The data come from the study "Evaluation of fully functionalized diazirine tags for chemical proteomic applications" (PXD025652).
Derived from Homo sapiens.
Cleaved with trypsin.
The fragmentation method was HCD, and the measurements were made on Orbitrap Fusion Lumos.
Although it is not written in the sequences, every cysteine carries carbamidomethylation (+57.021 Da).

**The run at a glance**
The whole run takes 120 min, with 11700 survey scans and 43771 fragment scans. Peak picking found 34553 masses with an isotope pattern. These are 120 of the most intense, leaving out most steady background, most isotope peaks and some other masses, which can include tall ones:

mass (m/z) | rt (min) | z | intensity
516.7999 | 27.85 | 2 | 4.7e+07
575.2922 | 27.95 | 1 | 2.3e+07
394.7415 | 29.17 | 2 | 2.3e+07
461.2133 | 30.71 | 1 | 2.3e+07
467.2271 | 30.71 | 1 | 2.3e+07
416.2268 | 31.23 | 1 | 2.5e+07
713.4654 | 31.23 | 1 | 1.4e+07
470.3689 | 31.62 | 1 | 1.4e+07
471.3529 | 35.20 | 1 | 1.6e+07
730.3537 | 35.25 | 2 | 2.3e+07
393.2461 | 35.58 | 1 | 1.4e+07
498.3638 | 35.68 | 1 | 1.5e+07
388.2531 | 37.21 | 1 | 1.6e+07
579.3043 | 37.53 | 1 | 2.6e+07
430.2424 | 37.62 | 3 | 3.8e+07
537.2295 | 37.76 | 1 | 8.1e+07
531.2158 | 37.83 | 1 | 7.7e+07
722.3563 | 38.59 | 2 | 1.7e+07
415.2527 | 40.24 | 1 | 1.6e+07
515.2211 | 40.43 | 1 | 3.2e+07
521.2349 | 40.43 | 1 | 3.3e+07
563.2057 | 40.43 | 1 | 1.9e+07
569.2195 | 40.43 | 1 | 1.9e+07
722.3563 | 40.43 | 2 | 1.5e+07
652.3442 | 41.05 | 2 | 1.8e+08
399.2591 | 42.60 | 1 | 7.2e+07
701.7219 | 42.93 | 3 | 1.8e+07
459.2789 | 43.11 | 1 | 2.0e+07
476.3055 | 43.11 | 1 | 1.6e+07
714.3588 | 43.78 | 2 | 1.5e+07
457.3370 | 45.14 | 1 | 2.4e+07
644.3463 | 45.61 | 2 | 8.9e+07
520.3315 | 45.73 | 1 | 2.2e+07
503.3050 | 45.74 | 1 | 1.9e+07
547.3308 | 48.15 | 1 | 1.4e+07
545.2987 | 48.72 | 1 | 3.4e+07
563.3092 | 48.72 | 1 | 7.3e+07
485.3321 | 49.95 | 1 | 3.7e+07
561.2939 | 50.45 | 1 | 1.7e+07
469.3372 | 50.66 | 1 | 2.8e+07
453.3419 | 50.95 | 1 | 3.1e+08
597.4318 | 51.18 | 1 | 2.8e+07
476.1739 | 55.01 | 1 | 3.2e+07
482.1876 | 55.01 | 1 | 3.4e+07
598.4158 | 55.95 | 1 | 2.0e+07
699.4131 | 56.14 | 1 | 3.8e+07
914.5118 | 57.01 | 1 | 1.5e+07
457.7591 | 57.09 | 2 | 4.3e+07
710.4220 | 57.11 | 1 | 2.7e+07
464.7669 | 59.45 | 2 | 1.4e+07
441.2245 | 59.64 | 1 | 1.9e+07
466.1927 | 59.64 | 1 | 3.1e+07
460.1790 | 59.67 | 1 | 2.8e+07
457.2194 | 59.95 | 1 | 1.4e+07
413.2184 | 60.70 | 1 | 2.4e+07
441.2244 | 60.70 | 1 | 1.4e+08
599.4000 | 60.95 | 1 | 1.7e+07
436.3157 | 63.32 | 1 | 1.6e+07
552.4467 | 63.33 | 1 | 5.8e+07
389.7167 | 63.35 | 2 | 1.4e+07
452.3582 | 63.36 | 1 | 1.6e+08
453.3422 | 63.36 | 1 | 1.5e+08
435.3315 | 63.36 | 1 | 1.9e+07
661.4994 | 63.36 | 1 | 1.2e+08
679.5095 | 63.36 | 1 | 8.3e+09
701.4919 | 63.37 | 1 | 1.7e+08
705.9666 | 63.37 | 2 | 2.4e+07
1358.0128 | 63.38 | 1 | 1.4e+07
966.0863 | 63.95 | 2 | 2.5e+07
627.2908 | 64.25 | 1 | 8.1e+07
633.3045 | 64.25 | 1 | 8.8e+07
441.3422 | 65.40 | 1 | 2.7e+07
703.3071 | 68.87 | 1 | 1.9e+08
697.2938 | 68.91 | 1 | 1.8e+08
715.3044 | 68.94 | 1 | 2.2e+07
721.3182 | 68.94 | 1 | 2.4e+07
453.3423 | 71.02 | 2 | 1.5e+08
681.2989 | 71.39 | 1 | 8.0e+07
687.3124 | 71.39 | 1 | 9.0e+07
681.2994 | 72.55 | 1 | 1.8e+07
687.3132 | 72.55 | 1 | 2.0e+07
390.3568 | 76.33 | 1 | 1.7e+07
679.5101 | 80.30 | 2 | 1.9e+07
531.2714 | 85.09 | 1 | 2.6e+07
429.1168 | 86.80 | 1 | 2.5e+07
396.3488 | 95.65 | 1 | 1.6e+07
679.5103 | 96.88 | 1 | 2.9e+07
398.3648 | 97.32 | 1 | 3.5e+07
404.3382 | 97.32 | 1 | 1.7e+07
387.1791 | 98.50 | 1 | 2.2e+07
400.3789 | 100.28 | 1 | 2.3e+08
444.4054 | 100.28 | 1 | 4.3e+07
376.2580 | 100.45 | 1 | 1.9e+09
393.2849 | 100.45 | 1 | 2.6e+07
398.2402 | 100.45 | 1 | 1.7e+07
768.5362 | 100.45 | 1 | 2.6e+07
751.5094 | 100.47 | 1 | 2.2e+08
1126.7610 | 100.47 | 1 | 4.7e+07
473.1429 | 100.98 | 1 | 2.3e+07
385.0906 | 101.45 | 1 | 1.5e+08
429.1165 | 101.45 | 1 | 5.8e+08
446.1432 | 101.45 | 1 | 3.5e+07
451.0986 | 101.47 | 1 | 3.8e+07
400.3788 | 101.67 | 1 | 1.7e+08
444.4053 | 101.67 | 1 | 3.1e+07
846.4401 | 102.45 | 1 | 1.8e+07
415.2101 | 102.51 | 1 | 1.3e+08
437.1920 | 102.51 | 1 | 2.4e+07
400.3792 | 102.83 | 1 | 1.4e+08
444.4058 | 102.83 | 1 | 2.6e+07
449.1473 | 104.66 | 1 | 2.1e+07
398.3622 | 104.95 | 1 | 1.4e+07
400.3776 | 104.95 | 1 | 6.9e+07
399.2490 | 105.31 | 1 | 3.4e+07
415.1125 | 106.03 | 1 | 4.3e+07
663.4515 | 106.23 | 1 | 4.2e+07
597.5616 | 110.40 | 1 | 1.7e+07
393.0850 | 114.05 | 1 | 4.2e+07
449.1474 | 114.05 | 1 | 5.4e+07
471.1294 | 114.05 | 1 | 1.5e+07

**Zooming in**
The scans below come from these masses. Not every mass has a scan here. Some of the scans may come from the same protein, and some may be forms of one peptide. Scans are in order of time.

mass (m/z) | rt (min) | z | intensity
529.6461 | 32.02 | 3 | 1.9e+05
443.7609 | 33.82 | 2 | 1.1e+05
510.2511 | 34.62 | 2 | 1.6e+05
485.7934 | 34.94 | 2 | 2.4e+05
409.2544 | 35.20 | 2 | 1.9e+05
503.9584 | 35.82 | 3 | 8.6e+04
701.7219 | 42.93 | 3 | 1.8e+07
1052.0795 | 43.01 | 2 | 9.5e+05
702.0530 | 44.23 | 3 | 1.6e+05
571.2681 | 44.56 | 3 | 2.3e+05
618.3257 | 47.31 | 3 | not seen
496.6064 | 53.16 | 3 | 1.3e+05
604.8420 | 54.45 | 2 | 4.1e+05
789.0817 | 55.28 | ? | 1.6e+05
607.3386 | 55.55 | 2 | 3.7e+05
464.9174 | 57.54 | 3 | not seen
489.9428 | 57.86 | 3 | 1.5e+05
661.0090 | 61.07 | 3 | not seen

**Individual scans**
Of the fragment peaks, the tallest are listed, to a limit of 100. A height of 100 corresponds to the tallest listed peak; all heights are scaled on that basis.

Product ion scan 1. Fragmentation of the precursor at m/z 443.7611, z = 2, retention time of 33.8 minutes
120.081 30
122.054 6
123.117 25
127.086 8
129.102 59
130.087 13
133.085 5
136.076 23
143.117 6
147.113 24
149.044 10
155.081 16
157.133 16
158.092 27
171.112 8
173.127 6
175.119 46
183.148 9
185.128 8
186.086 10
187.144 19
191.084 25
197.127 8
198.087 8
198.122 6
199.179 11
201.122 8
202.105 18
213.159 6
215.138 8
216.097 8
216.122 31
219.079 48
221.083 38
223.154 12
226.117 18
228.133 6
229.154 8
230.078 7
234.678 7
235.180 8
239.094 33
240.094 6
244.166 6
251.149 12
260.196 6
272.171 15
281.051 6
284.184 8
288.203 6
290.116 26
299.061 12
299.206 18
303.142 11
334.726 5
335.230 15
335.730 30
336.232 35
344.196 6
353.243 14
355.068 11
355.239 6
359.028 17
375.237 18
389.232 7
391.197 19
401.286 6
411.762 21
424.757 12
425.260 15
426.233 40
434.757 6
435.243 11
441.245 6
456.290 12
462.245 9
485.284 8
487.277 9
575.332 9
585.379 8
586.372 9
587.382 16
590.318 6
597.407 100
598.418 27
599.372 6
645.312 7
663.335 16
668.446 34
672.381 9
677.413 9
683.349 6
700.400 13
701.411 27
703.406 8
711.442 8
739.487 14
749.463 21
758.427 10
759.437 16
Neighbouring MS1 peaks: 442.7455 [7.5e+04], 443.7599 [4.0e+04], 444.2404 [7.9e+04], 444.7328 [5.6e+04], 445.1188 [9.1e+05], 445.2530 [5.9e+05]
Proposed sequence: M(ox)AAPVLLR
Reliability: confident
From: Vitamin K epoxide reductase complex subunit 1-like protein 1 (VKORC1L1, Q8N0U8)
Annotated peaks: 155.081 is b2-CH4SO, 158.092 is y1-NH3, 175.119 is y1, 191.084 is a2, 219.079 is b2, 226.117 is b3-CH4SO, 288.203 is y2, 290.116 is b3, 299.206 is y5++, 334.726 is y6++, 401.286 is y3, 411.762 is precursor-CH4SO++, 434.757 is precursor-H2O++, 597.407 is y5, 668.446 is y6, 739.487 is y7

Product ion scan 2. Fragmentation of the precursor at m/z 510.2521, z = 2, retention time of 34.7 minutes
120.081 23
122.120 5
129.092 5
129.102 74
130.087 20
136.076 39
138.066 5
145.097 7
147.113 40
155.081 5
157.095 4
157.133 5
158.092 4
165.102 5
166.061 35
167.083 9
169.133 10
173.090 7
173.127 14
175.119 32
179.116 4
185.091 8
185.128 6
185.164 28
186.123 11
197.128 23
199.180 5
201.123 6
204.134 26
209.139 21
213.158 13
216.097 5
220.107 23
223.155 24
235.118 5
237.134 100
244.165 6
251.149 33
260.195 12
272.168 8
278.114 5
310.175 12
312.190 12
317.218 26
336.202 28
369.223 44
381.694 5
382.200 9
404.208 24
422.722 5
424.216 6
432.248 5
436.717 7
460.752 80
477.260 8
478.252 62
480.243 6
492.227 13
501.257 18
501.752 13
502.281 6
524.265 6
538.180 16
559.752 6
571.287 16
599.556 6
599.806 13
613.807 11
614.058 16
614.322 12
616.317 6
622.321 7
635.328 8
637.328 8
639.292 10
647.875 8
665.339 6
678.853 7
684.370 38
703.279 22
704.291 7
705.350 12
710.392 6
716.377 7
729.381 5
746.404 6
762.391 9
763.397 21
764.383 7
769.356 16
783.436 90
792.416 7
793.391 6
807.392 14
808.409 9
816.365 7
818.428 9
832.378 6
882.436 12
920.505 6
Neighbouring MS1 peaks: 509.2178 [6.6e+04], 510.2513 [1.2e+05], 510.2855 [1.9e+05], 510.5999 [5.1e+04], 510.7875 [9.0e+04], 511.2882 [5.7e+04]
Proposed sequence: HLM(ox)W(kyn)DLGK
Reliability: tentative
From: Succinate dehydrogenase cytochrome b560 subunit, mitochondrial (SDHC, Q99643), if the peptide is right
Annotated peaks: 129.102 is y1-H2O, 130.087 is y1-NH3, 147.113 is y1, 186.123 is y2-H2O, 204.134 is y2, 223.155 is a2, 251.149 is b2, 317.218 is y3, 432.248 is y4, 478.252 is precursor-CH4SO++, 622.321 is y5, 639.292 is b5-CH4SO, 703.279 is b5, 705.350 is y6-CH4SO, 769.356 is y6, 816.365 is b6, 882.436 is y7

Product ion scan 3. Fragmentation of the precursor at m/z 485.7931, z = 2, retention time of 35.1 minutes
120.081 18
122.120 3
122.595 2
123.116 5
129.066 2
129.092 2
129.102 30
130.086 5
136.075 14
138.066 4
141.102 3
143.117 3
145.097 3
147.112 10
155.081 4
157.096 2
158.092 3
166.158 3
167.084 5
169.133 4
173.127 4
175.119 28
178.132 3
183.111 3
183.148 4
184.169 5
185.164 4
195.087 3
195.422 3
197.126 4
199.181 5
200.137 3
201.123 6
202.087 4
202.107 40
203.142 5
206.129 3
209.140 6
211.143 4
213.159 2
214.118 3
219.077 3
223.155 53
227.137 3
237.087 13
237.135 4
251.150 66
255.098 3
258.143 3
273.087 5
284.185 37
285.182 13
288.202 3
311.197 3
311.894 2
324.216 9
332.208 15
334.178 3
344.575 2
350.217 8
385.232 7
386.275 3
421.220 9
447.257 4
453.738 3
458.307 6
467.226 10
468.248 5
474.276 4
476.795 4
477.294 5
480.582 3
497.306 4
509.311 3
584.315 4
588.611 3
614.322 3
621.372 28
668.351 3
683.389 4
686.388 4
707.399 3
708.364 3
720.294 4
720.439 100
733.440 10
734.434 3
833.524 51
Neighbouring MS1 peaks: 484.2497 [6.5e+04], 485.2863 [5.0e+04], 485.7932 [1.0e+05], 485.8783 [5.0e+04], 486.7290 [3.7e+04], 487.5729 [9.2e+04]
Proposed sequence: HLVYAVIR
Reliability: confident
From: Small glutamine-rich tetratricopeptide repeat-containing protein beta (SGTB, Q96EQ0)
Annotated peaks: 136.075 is Imm-Y, 158.092 is y1-NH3, 175.119 is y1, 185.164 is LV-CO internal, 213.159 is LV internal, 223.155 is a2, 251.150 is b2, 288.202 is y2, 332.208 is b3-H2O, 334.178 is VYA internal, 350.217 is b3, 447.257 is LVYA internal, 458.307 is y4, 584.315 is b5, 621.372 is y5, 683.389 is b6, 720.439 is y6, 833.524 is y7

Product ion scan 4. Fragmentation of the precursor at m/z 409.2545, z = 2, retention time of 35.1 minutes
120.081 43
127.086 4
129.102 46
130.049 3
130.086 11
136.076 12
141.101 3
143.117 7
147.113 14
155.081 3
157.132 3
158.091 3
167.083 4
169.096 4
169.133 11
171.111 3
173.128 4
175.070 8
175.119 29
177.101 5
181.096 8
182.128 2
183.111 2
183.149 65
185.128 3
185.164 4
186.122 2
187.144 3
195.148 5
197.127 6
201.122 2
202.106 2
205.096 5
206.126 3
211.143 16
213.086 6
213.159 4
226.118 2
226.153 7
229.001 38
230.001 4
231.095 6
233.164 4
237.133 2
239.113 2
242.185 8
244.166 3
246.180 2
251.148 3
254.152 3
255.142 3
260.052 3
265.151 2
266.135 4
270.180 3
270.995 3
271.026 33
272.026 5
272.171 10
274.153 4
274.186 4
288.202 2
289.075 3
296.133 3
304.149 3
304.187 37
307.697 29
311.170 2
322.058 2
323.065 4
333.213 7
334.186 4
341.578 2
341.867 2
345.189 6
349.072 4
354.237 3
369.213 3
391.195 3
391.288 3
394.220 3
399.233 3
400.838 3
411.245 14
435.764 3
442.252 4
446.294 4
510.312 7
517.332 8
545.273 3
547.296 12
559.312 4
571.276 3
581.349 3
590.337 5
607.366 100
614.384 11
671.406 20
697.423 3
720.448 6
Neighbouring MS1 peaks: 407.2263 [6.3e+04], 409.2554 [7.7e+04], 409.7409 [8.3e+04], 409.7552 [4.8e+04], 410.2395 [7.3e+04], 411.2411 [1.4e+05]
Proposed sequence: PLPVHVR
Reliability: confident
From: TLC domain-containing protein 1 (TLCD1, Q96CP7) (or a close relative)
Annotated peaks: 158.091 is y1-NH3, 175.119 is y1, 183.149 is a2, 211.143 is b2, 274.186 is y2, 304.187 is y5++, 334.186 is PVH internal, 394.220 is y3-NH3, 411.245 is y3, 510.312 is y4, 590.337 is y5-NH3, 607.366 is y5, 720.448 is y6

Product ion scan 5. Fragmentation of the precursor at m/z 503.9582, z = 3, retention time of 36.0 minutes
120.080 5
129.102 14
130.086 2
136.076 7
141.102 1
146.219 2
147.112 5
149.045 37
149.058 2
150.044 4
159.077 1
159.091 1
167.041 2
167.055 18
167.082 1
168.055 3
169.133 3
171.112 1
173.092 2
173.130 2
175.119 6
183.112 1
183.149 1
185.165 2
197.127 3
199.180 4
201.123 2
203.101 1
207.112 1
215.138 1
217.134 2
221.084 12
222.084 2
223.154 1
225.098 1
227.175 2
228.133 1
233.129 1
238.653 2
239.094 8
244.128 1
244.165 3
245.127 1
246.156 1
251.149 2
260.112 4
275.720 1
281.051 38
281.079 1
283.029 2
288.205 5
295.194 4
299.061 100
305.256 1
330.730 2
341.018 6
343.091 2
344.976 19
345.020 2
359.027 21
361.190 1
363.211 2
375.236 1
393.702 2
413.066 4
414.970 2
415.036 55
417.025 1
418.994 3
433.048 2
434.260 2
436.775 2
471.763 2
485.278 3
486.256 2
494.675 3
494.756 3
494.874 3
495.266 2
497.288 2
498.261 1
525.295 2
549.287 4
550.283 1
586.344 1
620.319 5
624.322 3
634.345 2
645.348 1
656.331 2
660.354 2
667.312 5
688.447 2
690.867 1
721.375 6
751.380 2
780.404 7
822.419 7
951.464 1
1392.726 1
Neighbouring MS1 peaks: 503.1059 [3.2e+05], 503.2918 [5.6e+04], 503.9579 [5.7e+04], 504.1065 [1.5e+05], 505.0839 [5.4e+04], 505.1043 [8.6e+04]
Proposed sequence: KHLLPVTTADLSSK
Reliability: fairly confident
From: Solute carrier family 35 member E1 (SLC35E1, Q96K37)
Annotated peaks: 129.102 is y1-H2O, 130.086 is y1-NH3, 147.112 is y1, 295.194 is b5++, 361.190 is y7++, 434.260 is y4, 436.775 is b8-H2O++, 549.287 is y5, 586.344 is b11-H2O++, 620.319 is y6, 688.447 is b6, 721.375 is y7, 822.419 is y8

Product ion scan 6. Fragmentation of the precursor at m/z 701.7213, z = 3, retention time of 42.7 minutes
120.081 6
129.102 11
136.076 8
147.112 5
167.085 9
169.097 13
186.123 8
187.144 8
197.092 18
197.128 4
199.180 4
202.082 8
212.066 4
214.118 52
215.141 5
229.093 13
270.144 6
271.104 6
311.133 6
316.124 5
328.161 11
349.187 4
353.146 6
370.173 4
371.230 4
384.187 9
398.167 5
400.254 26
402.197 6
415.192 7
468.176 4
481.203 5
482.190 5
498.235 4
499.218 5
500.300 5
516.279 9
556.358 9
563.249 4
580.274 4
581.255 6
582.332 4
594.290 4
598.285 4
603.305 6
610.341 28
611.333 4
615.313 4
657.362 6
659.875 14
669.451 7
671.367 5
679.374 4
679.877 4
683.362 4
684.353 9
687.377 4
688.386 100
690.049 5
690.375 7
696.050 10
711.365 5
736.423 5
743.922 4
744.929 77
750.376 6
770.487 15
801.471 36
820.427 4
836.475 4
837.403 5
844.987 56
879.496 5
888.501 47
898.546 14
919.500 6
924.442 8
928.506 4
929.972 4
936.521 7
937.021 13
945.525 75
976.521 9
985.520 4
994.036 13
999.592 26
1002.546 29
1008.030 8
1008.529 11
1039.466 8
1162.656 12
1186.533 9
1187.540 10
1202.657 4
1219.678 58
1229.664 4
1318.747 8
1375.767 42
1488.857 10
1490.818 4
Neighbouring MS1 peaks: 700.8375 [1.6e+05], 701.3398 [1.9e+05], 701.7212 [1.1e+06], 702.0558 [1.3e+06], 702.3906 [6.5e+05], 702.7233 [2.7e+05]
Proposed sequence: VNNSSLIGVGYTQTLRPGVK
Reliability: confident
From: Non-selective voltage-gated ion channel VDAC2 (VDAC2, P45880)
Annotated peaks: 129.102 is y1-H2O, 136.076 is Imm-Y, 147.112 is y1, 186.123 is a2, 197.092 is b2-NH3, 202.082 is NS internal, 214.118 is b2, 229.093 is NN internal, 311.133 is b3-NH3, 316.124 is NNS internal, 328.161 is b3, 371.230 is SLIG internal, 398.167 is b4-NH3, 400.254 is y4, 402.197 is NSSL internal, 415.192 is b4, 500.300 is y9++, 556.358 is y5, 598.285 is b6-NH3, 610.341 is y11++, 615.313 is b6, 659.875 is y12++, 679.877 is y13-NH3++, 688.386 is y13++, 696.050 is precursor-NH3+++, 711.365 is b7-NH3, 736.423 is y14-NH3++, 744.929 is y14++, 770.487 is y7, 801.471 is y15++, 836.475 is y16-NH3++, 844.987 is y16++, 879.496 is y17-H2O++, 888.501 is y17++, 898.546 is y8, 936.521 is y18-H2O++, 937.021 is y18-H2O++ isotope, 945.525 is y18++, 994.036 is y19-NH3++, 999.592 is y9, 1002.546 is y19++, 1162.656 is y10, 1202.657 is y11-NH3, 1219.678 is y11, 1318.747 is y12, 1375.767 is y13, 1488.857 is y14

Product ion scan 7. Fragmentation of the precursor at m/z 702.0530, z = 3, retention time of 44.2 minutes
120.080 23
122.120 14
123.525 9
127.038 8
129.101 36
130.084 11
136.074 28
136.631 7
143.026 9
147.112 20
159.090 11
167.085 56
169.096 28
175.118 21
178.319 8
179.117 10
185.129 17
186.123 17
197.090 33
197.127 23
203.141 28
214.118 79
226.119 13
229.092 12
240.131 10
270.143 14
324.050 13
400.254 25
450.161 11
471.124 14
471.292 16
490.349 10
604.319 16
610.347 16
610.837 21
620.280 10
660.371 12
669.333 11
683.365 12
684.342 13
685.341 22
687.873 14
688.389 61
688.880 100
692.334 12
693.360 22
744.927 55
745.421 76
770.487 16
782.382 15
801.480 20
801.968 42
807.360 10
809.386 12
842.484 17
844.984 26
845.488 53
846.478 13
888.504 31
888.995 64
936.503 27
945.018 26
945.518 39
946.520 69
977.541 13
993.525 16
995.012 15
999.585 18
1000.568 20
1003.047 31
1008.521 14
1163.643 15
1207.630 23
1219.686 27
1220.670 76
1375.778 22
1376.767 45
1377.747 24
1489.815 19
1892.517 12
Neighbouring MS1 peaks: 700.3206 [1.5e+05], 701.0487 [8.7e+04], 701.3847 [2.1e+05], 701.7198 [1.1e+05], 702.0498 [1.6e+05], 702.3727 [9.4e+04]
Against scan 6, this peptide measures about 1.00 Da heavier. Shared peaks include scan 6's b2, y1, y4 and y7. Shifted by that mass, divided by the ion's charge: that scan's y9 to 1000.568, y10 to 1163.643, y11 to 1220.670, y11++ to 610.837, y12++ to 660.371.
Proposed sequence: VNNSSLIGVGYTQ(deam)TLRPGVK
Reliability: fairly confident
From: Non-selective voltage-gated ion channel VDAC2 (VDAC2, P45880)
Annotated peaks: 129.101 is y1-H2O, 130.084 is y1-NH3, 136.074 is Imm-Y, 147.112 is y1, 186.123 is a2, 197.090 is b2-NH3, 214.118 is b2, 229.092 is NN internal, 400.254 is y4, 610.837 is y11++, 660.371 is y12++, 688.880 is y13++, 745.421 is y14++, 770.487 is y7, 801.968 is y15++, 845.488 is y16++, 888.995 is y17++, 1000.568 is y9, 1003.047 is y19++, 1163.643 is y10, 1220.670 is y11, 1376.767 is y13, 1489.815 is y14

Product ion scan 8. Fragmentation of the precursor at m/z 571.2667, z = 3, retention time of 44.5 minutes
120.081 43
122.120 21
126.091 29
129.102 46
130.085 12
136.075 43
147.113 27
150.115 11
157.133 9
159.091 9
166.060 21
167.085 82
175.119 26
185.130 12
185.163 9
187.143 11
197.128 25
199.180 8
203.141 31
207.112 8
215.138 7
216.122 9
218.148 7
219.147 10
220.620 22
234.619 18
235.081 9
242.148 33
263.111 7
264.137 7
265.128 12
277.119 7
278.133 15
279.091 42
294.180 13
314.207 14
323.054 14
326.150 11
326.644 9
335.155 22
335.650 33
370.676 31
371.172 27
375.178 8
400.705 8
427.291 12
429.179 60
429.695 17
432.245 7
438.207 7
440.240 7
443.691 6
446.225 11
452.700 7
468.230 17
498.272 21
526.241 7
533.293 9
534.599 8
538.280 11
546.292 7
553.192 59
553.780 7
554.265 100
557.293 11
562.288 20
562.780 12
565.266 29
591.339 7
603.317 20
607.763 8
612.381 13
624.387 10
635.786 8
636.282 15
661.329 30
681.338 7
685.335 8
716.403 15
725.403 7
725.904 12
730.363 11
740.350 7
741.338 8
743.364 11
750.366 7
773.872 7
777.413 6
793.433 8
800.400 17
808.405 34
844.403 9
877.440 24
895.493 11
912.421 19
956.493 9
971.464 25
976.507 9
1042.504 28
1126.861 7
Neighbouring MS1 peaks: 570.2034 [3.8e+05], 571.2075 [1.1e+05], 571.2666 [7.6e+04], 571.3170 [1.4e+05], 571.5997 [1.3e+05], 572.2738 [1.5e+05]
Proposed sequence: RSSHSN(deam)AYFYGFFK
Reliability: fairly confident
From: CAAX prenyl protease 1 homolog (ZMPSTE24, O75844)
Annotated peaks: 120.081 is Imm-F, 129.102 is y1-H2O, 130.085 is y1-NH3, 136.075 is Imm-Y, 147.113 is y1, 234.619 is b4++, 278.133 is b5++, 294.180 is y2, 326.644 is b6-H2O++, 335.650 is b6++, 371.172 is b7++, 440.240 is a4, 443.691 is b8-H2O++, 452.700 is b8++, 468.230 is b4, 498.272 is y4, 526.241 is b9++, 565.266 is precursor-H2O+++, 607.763 is b10++, 636.282 is b11++, 661.329 is y5, 741.338 is b7, 808.405 is y6, 971.464 is y7, 1042.504 is y8

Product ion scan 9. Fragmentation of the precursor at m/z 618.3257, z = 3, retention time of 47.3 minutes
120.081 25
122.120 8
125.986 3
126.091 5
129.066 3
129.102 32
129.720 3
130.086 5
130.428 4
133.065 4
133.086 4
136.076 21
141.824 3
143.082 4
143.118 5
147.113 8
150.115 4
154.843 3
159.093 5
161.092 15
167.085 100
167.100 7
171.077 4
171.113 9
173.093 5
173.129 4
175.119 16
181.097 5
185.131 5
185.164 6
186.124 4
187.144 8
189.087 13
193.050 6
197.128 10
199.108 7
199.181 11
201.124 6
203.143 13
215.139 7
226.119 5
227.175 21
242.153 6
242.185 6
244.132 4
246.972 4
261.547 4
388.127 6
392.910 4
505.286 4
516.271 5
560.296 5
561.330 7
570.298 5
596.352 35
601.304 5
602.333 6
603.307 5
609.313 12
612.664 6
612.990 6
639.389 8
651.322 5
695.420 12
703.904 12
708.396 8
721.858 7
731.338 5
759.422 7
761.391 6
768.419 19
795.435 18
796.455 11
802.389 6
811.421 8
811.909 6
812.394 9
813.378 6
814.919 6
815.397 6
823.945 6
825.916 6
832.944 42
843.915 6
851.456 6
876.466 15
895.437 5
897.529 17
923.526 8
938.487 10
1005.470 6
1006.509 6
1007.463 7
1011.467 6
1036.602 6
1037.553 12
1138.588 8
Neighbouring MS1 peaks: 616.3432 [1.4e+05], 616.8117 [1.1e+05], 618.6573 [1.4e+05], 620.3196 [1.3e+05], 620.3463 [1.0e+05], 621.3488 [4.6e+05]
Proposed sequence: TSEEELQLKSFSISVR
Reliability: confident
From: Dolichyl pyrophosphate Man9GlcNAc2 alpha-1,3-glucosyltransferase (ALG6, Q9Y672)
Annotated peaks: 120.081 is Imm-F, 161.092 is a2, 171.077 is b2-H2O, 175.119 is y1, 189.087 is b2, 561.330 is y5, 639.389 is y11++, 703.904 is y12++, 708.396 is y6, 759.422 is y13-H2O++, 768.419 is y13++, 795.435 is y7, 823.945 is y14-H2O++, 832.944 is y14++, 876.466 is y15++, 923.526 is y8, 1036.602 is y9

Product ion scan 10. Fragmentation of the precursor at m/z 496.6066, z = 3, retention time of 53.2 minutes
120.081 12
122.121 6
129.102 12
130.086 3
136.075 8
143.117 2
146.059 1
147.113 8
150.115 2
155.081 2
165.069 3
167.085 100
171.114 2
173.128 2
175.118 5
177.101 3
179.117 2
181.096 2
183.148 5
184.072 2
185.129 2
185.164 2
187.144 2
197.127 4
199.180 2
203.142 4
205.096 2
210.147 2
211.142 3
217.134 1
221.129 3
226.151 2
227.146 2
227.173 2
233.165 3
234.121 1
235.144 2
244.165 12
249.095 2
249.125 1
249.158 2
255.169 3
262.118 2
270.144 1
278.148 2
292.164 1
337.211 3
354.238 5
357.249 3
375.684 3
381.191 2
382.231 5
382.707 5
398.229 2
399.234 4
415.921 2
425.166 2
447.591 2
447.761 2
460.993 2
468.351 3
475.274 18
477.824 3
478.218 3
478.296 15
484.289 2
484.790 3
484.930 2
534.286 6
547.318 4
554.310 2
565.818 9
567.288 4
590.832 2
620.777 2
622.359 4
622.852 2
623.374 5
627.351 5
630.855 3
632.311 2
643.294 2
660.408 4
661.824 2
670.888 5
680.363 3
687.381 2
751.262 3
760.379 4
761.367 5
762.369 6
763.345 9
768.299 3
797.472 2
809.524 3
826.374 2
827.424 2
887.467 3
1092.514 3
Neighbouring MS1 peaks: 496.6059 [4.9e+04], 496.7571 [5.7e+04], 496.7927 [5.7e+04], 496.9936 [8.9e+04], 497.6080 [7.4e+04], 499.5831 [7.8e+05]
Proposed sequence: M(ox)PLYGLHLW(kyn)LPK
Reliability: tentative
From: NADH-ubiquinone oxidoreductase chain 4 (MT-ND4, P03905), if the peptide is right
Annotated peaks: 129.102 is y1-H2O, 130.086 is y1-NH3, 136.075 is Imm-Y, 147.113 is y1, 181.096 is b2-CH4SO, 244.165 is y2, 357.249 is y3, 399.234 is y6++, 447.591 is y11+++, 475.274 is precursor-CH4SO+++, 484.289 is y8++, 547.318 is y4, 565.818 is y9++, 622.359 is y10++, 627.351 is b6-CH4SO, 660.408 is y5, 670.888 is y11++, 797.472 is y6

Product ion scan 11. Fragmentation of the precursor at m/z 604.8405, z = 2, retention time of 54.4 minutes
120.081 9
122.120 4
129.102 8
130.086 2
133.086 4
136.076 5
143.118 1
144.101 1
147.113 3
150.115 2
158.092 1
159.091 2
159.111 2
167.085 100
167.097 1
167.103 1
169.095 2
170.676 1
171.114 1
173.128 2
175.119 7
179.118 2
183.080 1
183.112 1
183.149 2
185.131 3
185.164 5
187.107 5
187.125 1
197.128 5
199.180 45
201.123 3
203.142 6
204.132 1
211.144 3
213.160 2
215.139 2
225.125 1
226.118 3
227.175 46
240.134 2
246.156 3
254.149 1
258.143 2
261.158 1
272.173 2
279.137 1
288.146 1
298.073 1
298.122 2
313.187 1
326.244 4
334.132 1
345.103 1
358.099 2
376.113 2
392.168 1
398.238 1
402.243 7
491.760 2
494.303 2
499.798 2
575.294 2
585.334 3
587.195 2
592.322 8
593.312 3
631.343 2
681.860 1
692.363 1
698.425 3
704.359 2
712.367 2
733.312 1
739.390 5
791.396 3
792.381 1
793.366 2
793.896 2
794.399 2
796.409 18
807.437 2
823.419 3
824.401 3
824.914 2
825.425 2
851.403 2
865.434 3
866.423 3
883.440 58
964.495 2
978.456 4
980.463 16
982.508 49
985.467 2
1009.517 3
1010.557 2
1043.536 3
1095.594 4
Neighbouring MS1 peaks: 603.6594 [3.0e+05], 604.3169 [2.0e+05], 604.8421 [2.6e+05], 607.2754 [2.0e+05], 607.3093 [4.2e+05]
Proposed sequence: LLVSGFW(kyn)GVAR
Reliability: fairly confident
From: 7-dehydrocholesterol reductase (DHCR7, Q9UBM7)
Annotated peaks: 120.081 is Imm-F, 143.118 is VA-CO internal, 158.092 is y1-NH3, 159.091 is Imm-W, 159.111 is VS-CO internal, 171.114 is VA internal, 175.119 is y1, 185.164 is LV-CO internal, 187.107 is VS internal, 199.180 is a2, 213.160 is LV internal, 227.175 is b2, 246.156 is y2, 326.244 is b3, 402.243 is y4, 491.760 is y9++, 575.294 is y5-NH3, 592.322 is y5, 739.390 is y6, 796.409 is y7, 807.437 is b7, 865.434 is y8-H2O, 866.423 is y8-NH3, 883.440 is y8, 964.495 is y9-H2O, 982.508 is y9, 1095.594 is y10

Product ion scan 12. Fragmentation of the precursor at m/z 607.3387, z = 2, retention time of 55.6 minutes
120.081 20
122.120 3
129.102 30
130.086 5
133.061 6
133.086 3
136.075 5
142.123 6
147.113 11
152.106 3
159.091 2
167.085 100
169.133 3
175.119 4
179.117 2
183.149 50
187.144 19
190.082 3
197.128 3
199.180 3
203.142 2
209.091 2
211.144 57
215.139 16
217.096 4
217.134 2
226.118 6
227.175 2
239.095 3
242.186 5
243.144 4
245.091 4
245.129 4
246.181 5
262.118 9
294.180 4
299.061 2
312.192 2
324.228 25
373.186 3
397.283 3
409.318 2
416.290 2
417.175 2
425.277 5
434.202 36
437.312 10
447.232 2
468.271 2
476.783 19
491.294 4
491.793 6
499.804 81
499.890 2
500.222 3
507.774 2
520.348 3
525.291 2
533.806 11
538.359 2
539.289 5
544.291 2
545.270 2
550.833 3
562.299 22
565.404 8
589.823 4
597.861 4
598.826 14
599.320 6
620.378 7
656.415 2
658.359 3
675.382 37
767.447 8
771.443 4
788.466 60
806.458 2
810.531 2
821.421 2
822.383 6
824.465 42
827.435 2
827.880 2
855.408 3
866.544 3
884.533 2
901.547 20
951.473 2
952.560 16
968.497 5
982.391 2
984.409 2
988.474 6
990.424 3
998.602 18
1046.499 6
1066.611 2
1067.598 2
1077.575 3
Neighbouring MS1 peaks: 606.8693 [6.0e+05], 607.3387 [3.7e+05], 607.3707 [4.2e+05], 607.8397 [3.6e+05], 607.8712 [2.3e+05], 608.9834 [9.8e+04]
Proposed sequence: FNKGFGFGLVK
Reliability: confident
From: Non-selective voltage-gated ion channel VDAC2 (VDAC2, P45880)
Annotated peaks: 120.081 is Imm-F, 129.102 is y1-H2O, 130.086 is y1-NH3, 147.113 is y1, 245.091 is b2-NH3, 246.181 is y2, 262.118 is b2, 373.186 is b3-NH3, 416.290 is y4, 447.232 is b4, 468.271 is y9-NH3++, 476.783 is y9++, 533.806 is y10++, 598.826 is precursor-NH3++, 620.378 is y6, 767.447 is y7, 824.465 is y8, 855.408 is b8, 951.473 is b9-NH3, 952.560 is y9, 968.497 is b9, 1066.611 is y10

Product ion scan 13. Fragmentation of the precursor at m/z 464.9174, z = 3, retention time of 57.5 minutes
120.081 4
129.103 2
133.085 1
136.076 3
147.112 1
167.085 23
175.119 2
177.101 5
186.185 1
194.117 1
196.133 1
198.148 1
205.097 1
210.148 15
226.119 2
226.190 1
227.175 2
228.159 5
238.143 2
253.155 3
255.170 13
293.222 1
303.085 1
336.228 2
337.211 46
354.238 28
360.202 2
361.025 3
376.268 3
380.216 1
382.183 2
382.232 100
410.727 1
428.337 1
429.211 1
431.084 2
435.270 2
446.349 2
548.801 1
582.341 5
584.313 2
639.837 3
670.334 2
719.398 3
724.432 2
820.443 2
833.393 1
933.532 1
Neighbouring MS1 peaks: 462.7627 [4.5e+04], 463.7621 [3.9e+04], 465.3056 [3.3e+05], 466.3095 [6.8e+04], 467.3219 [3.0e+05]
Proposed sequence: PQAYLTHFFLR
Reliability: fairly confident
From: TLC domain-containing protein 1 (TLCD1, Q96CP7)
Annotated peaks: 120.081 is Imm-F, 136.076 is Imm-Y, 175.119 is y1, 226.119 is b2, 360.202 is y5++, 410.727 is y6++, 435.270 is y3, 548.801 is y8++, 582.341 is y4, 639.837 is y10-NH3++, 719.398 is y5, 820.443 is y6, 933.532 is y7

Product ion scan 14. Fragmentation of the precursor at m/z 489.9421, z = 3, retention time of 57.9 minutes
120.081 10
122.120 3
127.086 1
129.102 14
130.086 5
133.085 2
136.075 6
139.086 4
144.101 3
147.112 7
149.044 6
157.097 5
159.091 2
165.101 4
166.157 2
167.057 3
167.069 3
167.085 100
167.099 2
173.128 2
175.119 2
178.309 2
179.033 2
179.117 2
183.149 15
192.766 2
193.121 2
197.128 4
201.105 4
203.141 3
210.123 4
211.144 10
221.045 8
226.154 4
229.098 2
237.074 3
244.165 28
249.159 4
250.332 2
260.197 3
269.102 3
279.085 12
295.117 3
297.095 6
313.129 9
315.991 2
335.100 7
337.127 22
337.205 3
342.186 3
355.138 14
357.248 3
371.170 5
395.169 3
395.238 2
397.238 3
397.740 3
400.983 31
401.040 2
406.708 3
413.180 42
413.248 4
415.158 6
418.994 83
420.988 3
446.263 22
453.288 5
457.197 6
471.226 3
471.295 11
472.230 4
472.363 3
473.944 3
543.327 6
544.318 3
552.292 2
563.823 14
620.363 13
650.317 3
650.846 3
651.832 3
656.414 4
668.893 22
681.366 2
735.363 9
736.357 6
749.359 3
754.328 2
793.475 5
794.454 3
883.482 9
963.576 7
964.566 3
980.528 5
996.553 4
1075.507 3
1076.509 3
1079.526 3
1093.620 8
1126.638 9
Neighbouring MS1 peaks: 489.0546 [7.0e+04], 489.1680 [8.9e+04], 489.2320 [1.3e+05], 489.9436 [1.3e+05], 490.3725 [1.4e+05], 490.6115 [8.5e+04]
Proposed sequence: MPLYGLHLWLPK
Reliability: confident
From: NADH-ubiquinone oxidoreductase chain 4 (MT-ND4, P03905)
Annotated peaks: 129.102 is y1-H2O, 130.086 is y1-NH3, 136.075 is Imm-Y, 147.112 is y1, 159.091 is Imm-W, 201.105 is a2, 226.154 is y2-H2O, 229.098 is b2, 244.165 is y2, 342.186 is b3, 357.248 is y3, 397.238 is y6++, 406.708 is b7++, 446.263 is y11+++, 543.327 is y4, 563.823 is y9++, 620.363 is y10++, 656.414 is y5, 668.893 is y11++, 793.475 is y6, 963.576 is y8, 1126.638 is y9

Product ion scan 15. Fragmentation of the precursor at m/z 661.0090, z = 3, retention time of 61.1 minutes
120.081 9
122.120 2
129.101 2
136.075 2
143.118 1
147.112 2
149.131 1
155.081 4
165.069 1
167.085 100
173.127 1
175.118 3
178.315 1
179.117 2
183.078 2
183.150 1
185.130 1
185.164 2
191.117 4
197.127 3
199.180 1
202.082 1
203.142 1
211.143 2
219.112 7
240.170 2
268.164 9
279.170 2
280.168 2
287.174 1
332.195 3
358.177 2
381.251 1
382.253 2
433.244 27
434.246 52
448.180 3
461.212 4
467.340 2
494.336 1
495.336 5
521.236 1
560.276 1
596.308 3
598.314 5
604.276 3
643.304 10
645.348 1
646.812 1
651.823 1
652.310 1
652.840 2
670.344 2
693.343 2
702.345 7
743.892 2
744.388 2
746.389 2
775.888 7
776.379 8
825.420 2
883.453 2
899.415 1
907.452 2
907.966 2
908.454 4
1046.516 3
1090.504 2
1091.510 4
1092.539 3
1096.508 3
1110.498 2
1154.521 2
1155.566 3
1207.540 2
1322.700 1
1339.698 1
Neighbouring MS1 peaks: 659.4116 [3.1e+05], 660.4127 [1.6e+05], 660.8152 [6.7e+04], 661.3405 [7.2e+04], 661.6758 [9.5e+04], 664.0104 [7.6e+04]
Proposed sequence: FALVFPLM(ox)YHTWNGIR
Reliability: confident
From: Succinate dehydrogenase cytochrome b560 subunit, mitochondrial (SDHC, Q99643)
Annotated peaks: 120.081 is Imm-F, 136.075 is Imm-Y, 175.118 is y1, 191.117 is a2, 219.112 is b2, 332.195 is b3, 645.348 is y5, 670.344 is y11-CH4SO++, 693.343 is y11-H2O++, 702.345 is y11++, 746.389 is y6, 775.888 is y12++, 825.420 is y13++, 883.453 is y7, 908.454 is y15-H2O++, 1046.516 is y8

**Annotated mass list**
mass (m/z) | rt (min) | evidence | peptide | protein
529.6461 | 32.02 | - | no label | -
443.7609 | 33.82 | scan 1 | M(ox)AAPVLLR | VKORC1L1
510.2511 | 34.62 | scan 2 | HLM(ox)W(kyn)DLGK (only a guess) | SDHC, if the peptide is right
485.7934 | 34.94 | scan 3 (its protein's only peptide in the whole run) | HLVYAVIR | SGTB (rests on one peptide)
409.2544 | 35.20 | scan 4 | PLPVHVR | TLCD1 (or a close relative)
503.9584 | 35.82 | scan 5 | KHLLPVTTADLSSK | SLC35E1
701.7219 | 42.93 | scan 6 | VNNSSLIGVGYTQTLRPGVK | VDAC2
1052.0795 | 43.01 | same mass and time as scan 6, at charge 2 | VNNSSLIGVGYTQTLRPGVK | VDAC2
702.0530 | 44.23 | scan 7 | VNNSSLIGVGYTQ(deam)TLRPGVK | VDAC2
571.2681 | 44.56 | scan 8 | RSSHSN(deam)AYFYGFFK | ZMPSTE24
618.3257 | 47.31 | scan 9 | TSEEELQLKSFSISVR | ALG6
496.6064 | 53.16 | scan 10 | M(ox)PLYGLHLW(kyn)LPK (only a guess) | MT-ND4, if the peptide is right
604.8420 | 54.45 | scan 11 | LLVSGFW(kyn)GVAR | DHCR7
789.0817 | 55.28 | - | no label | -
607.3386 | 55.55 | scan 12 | FNKGFGFGLVK | VDAC2
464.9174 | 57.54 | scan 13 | PQAYLTHFFLR | TLCD1
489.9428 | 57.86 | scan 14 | MPLYGLHLWLPK | MT-ND4
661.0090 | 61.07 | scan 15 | FALVFPLM(ox)YHTWNGIR | SDHC

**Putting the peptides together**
- Scans 4 and 13: 2 peptides of TLC domain-containing protein 1 (TLCD1, Q96CP7). These scans cover residues 30-36 and 186-196 of its 247 residues. 1 of the peptides could also come from a close relative.
- Scans 6, 7 and 12: 2 peptides of Non-selective voltage-gated ion channel VDAC2 (VDAC2, P45880). These scans cover residues 29-39 and 248-267 of its 294 residues.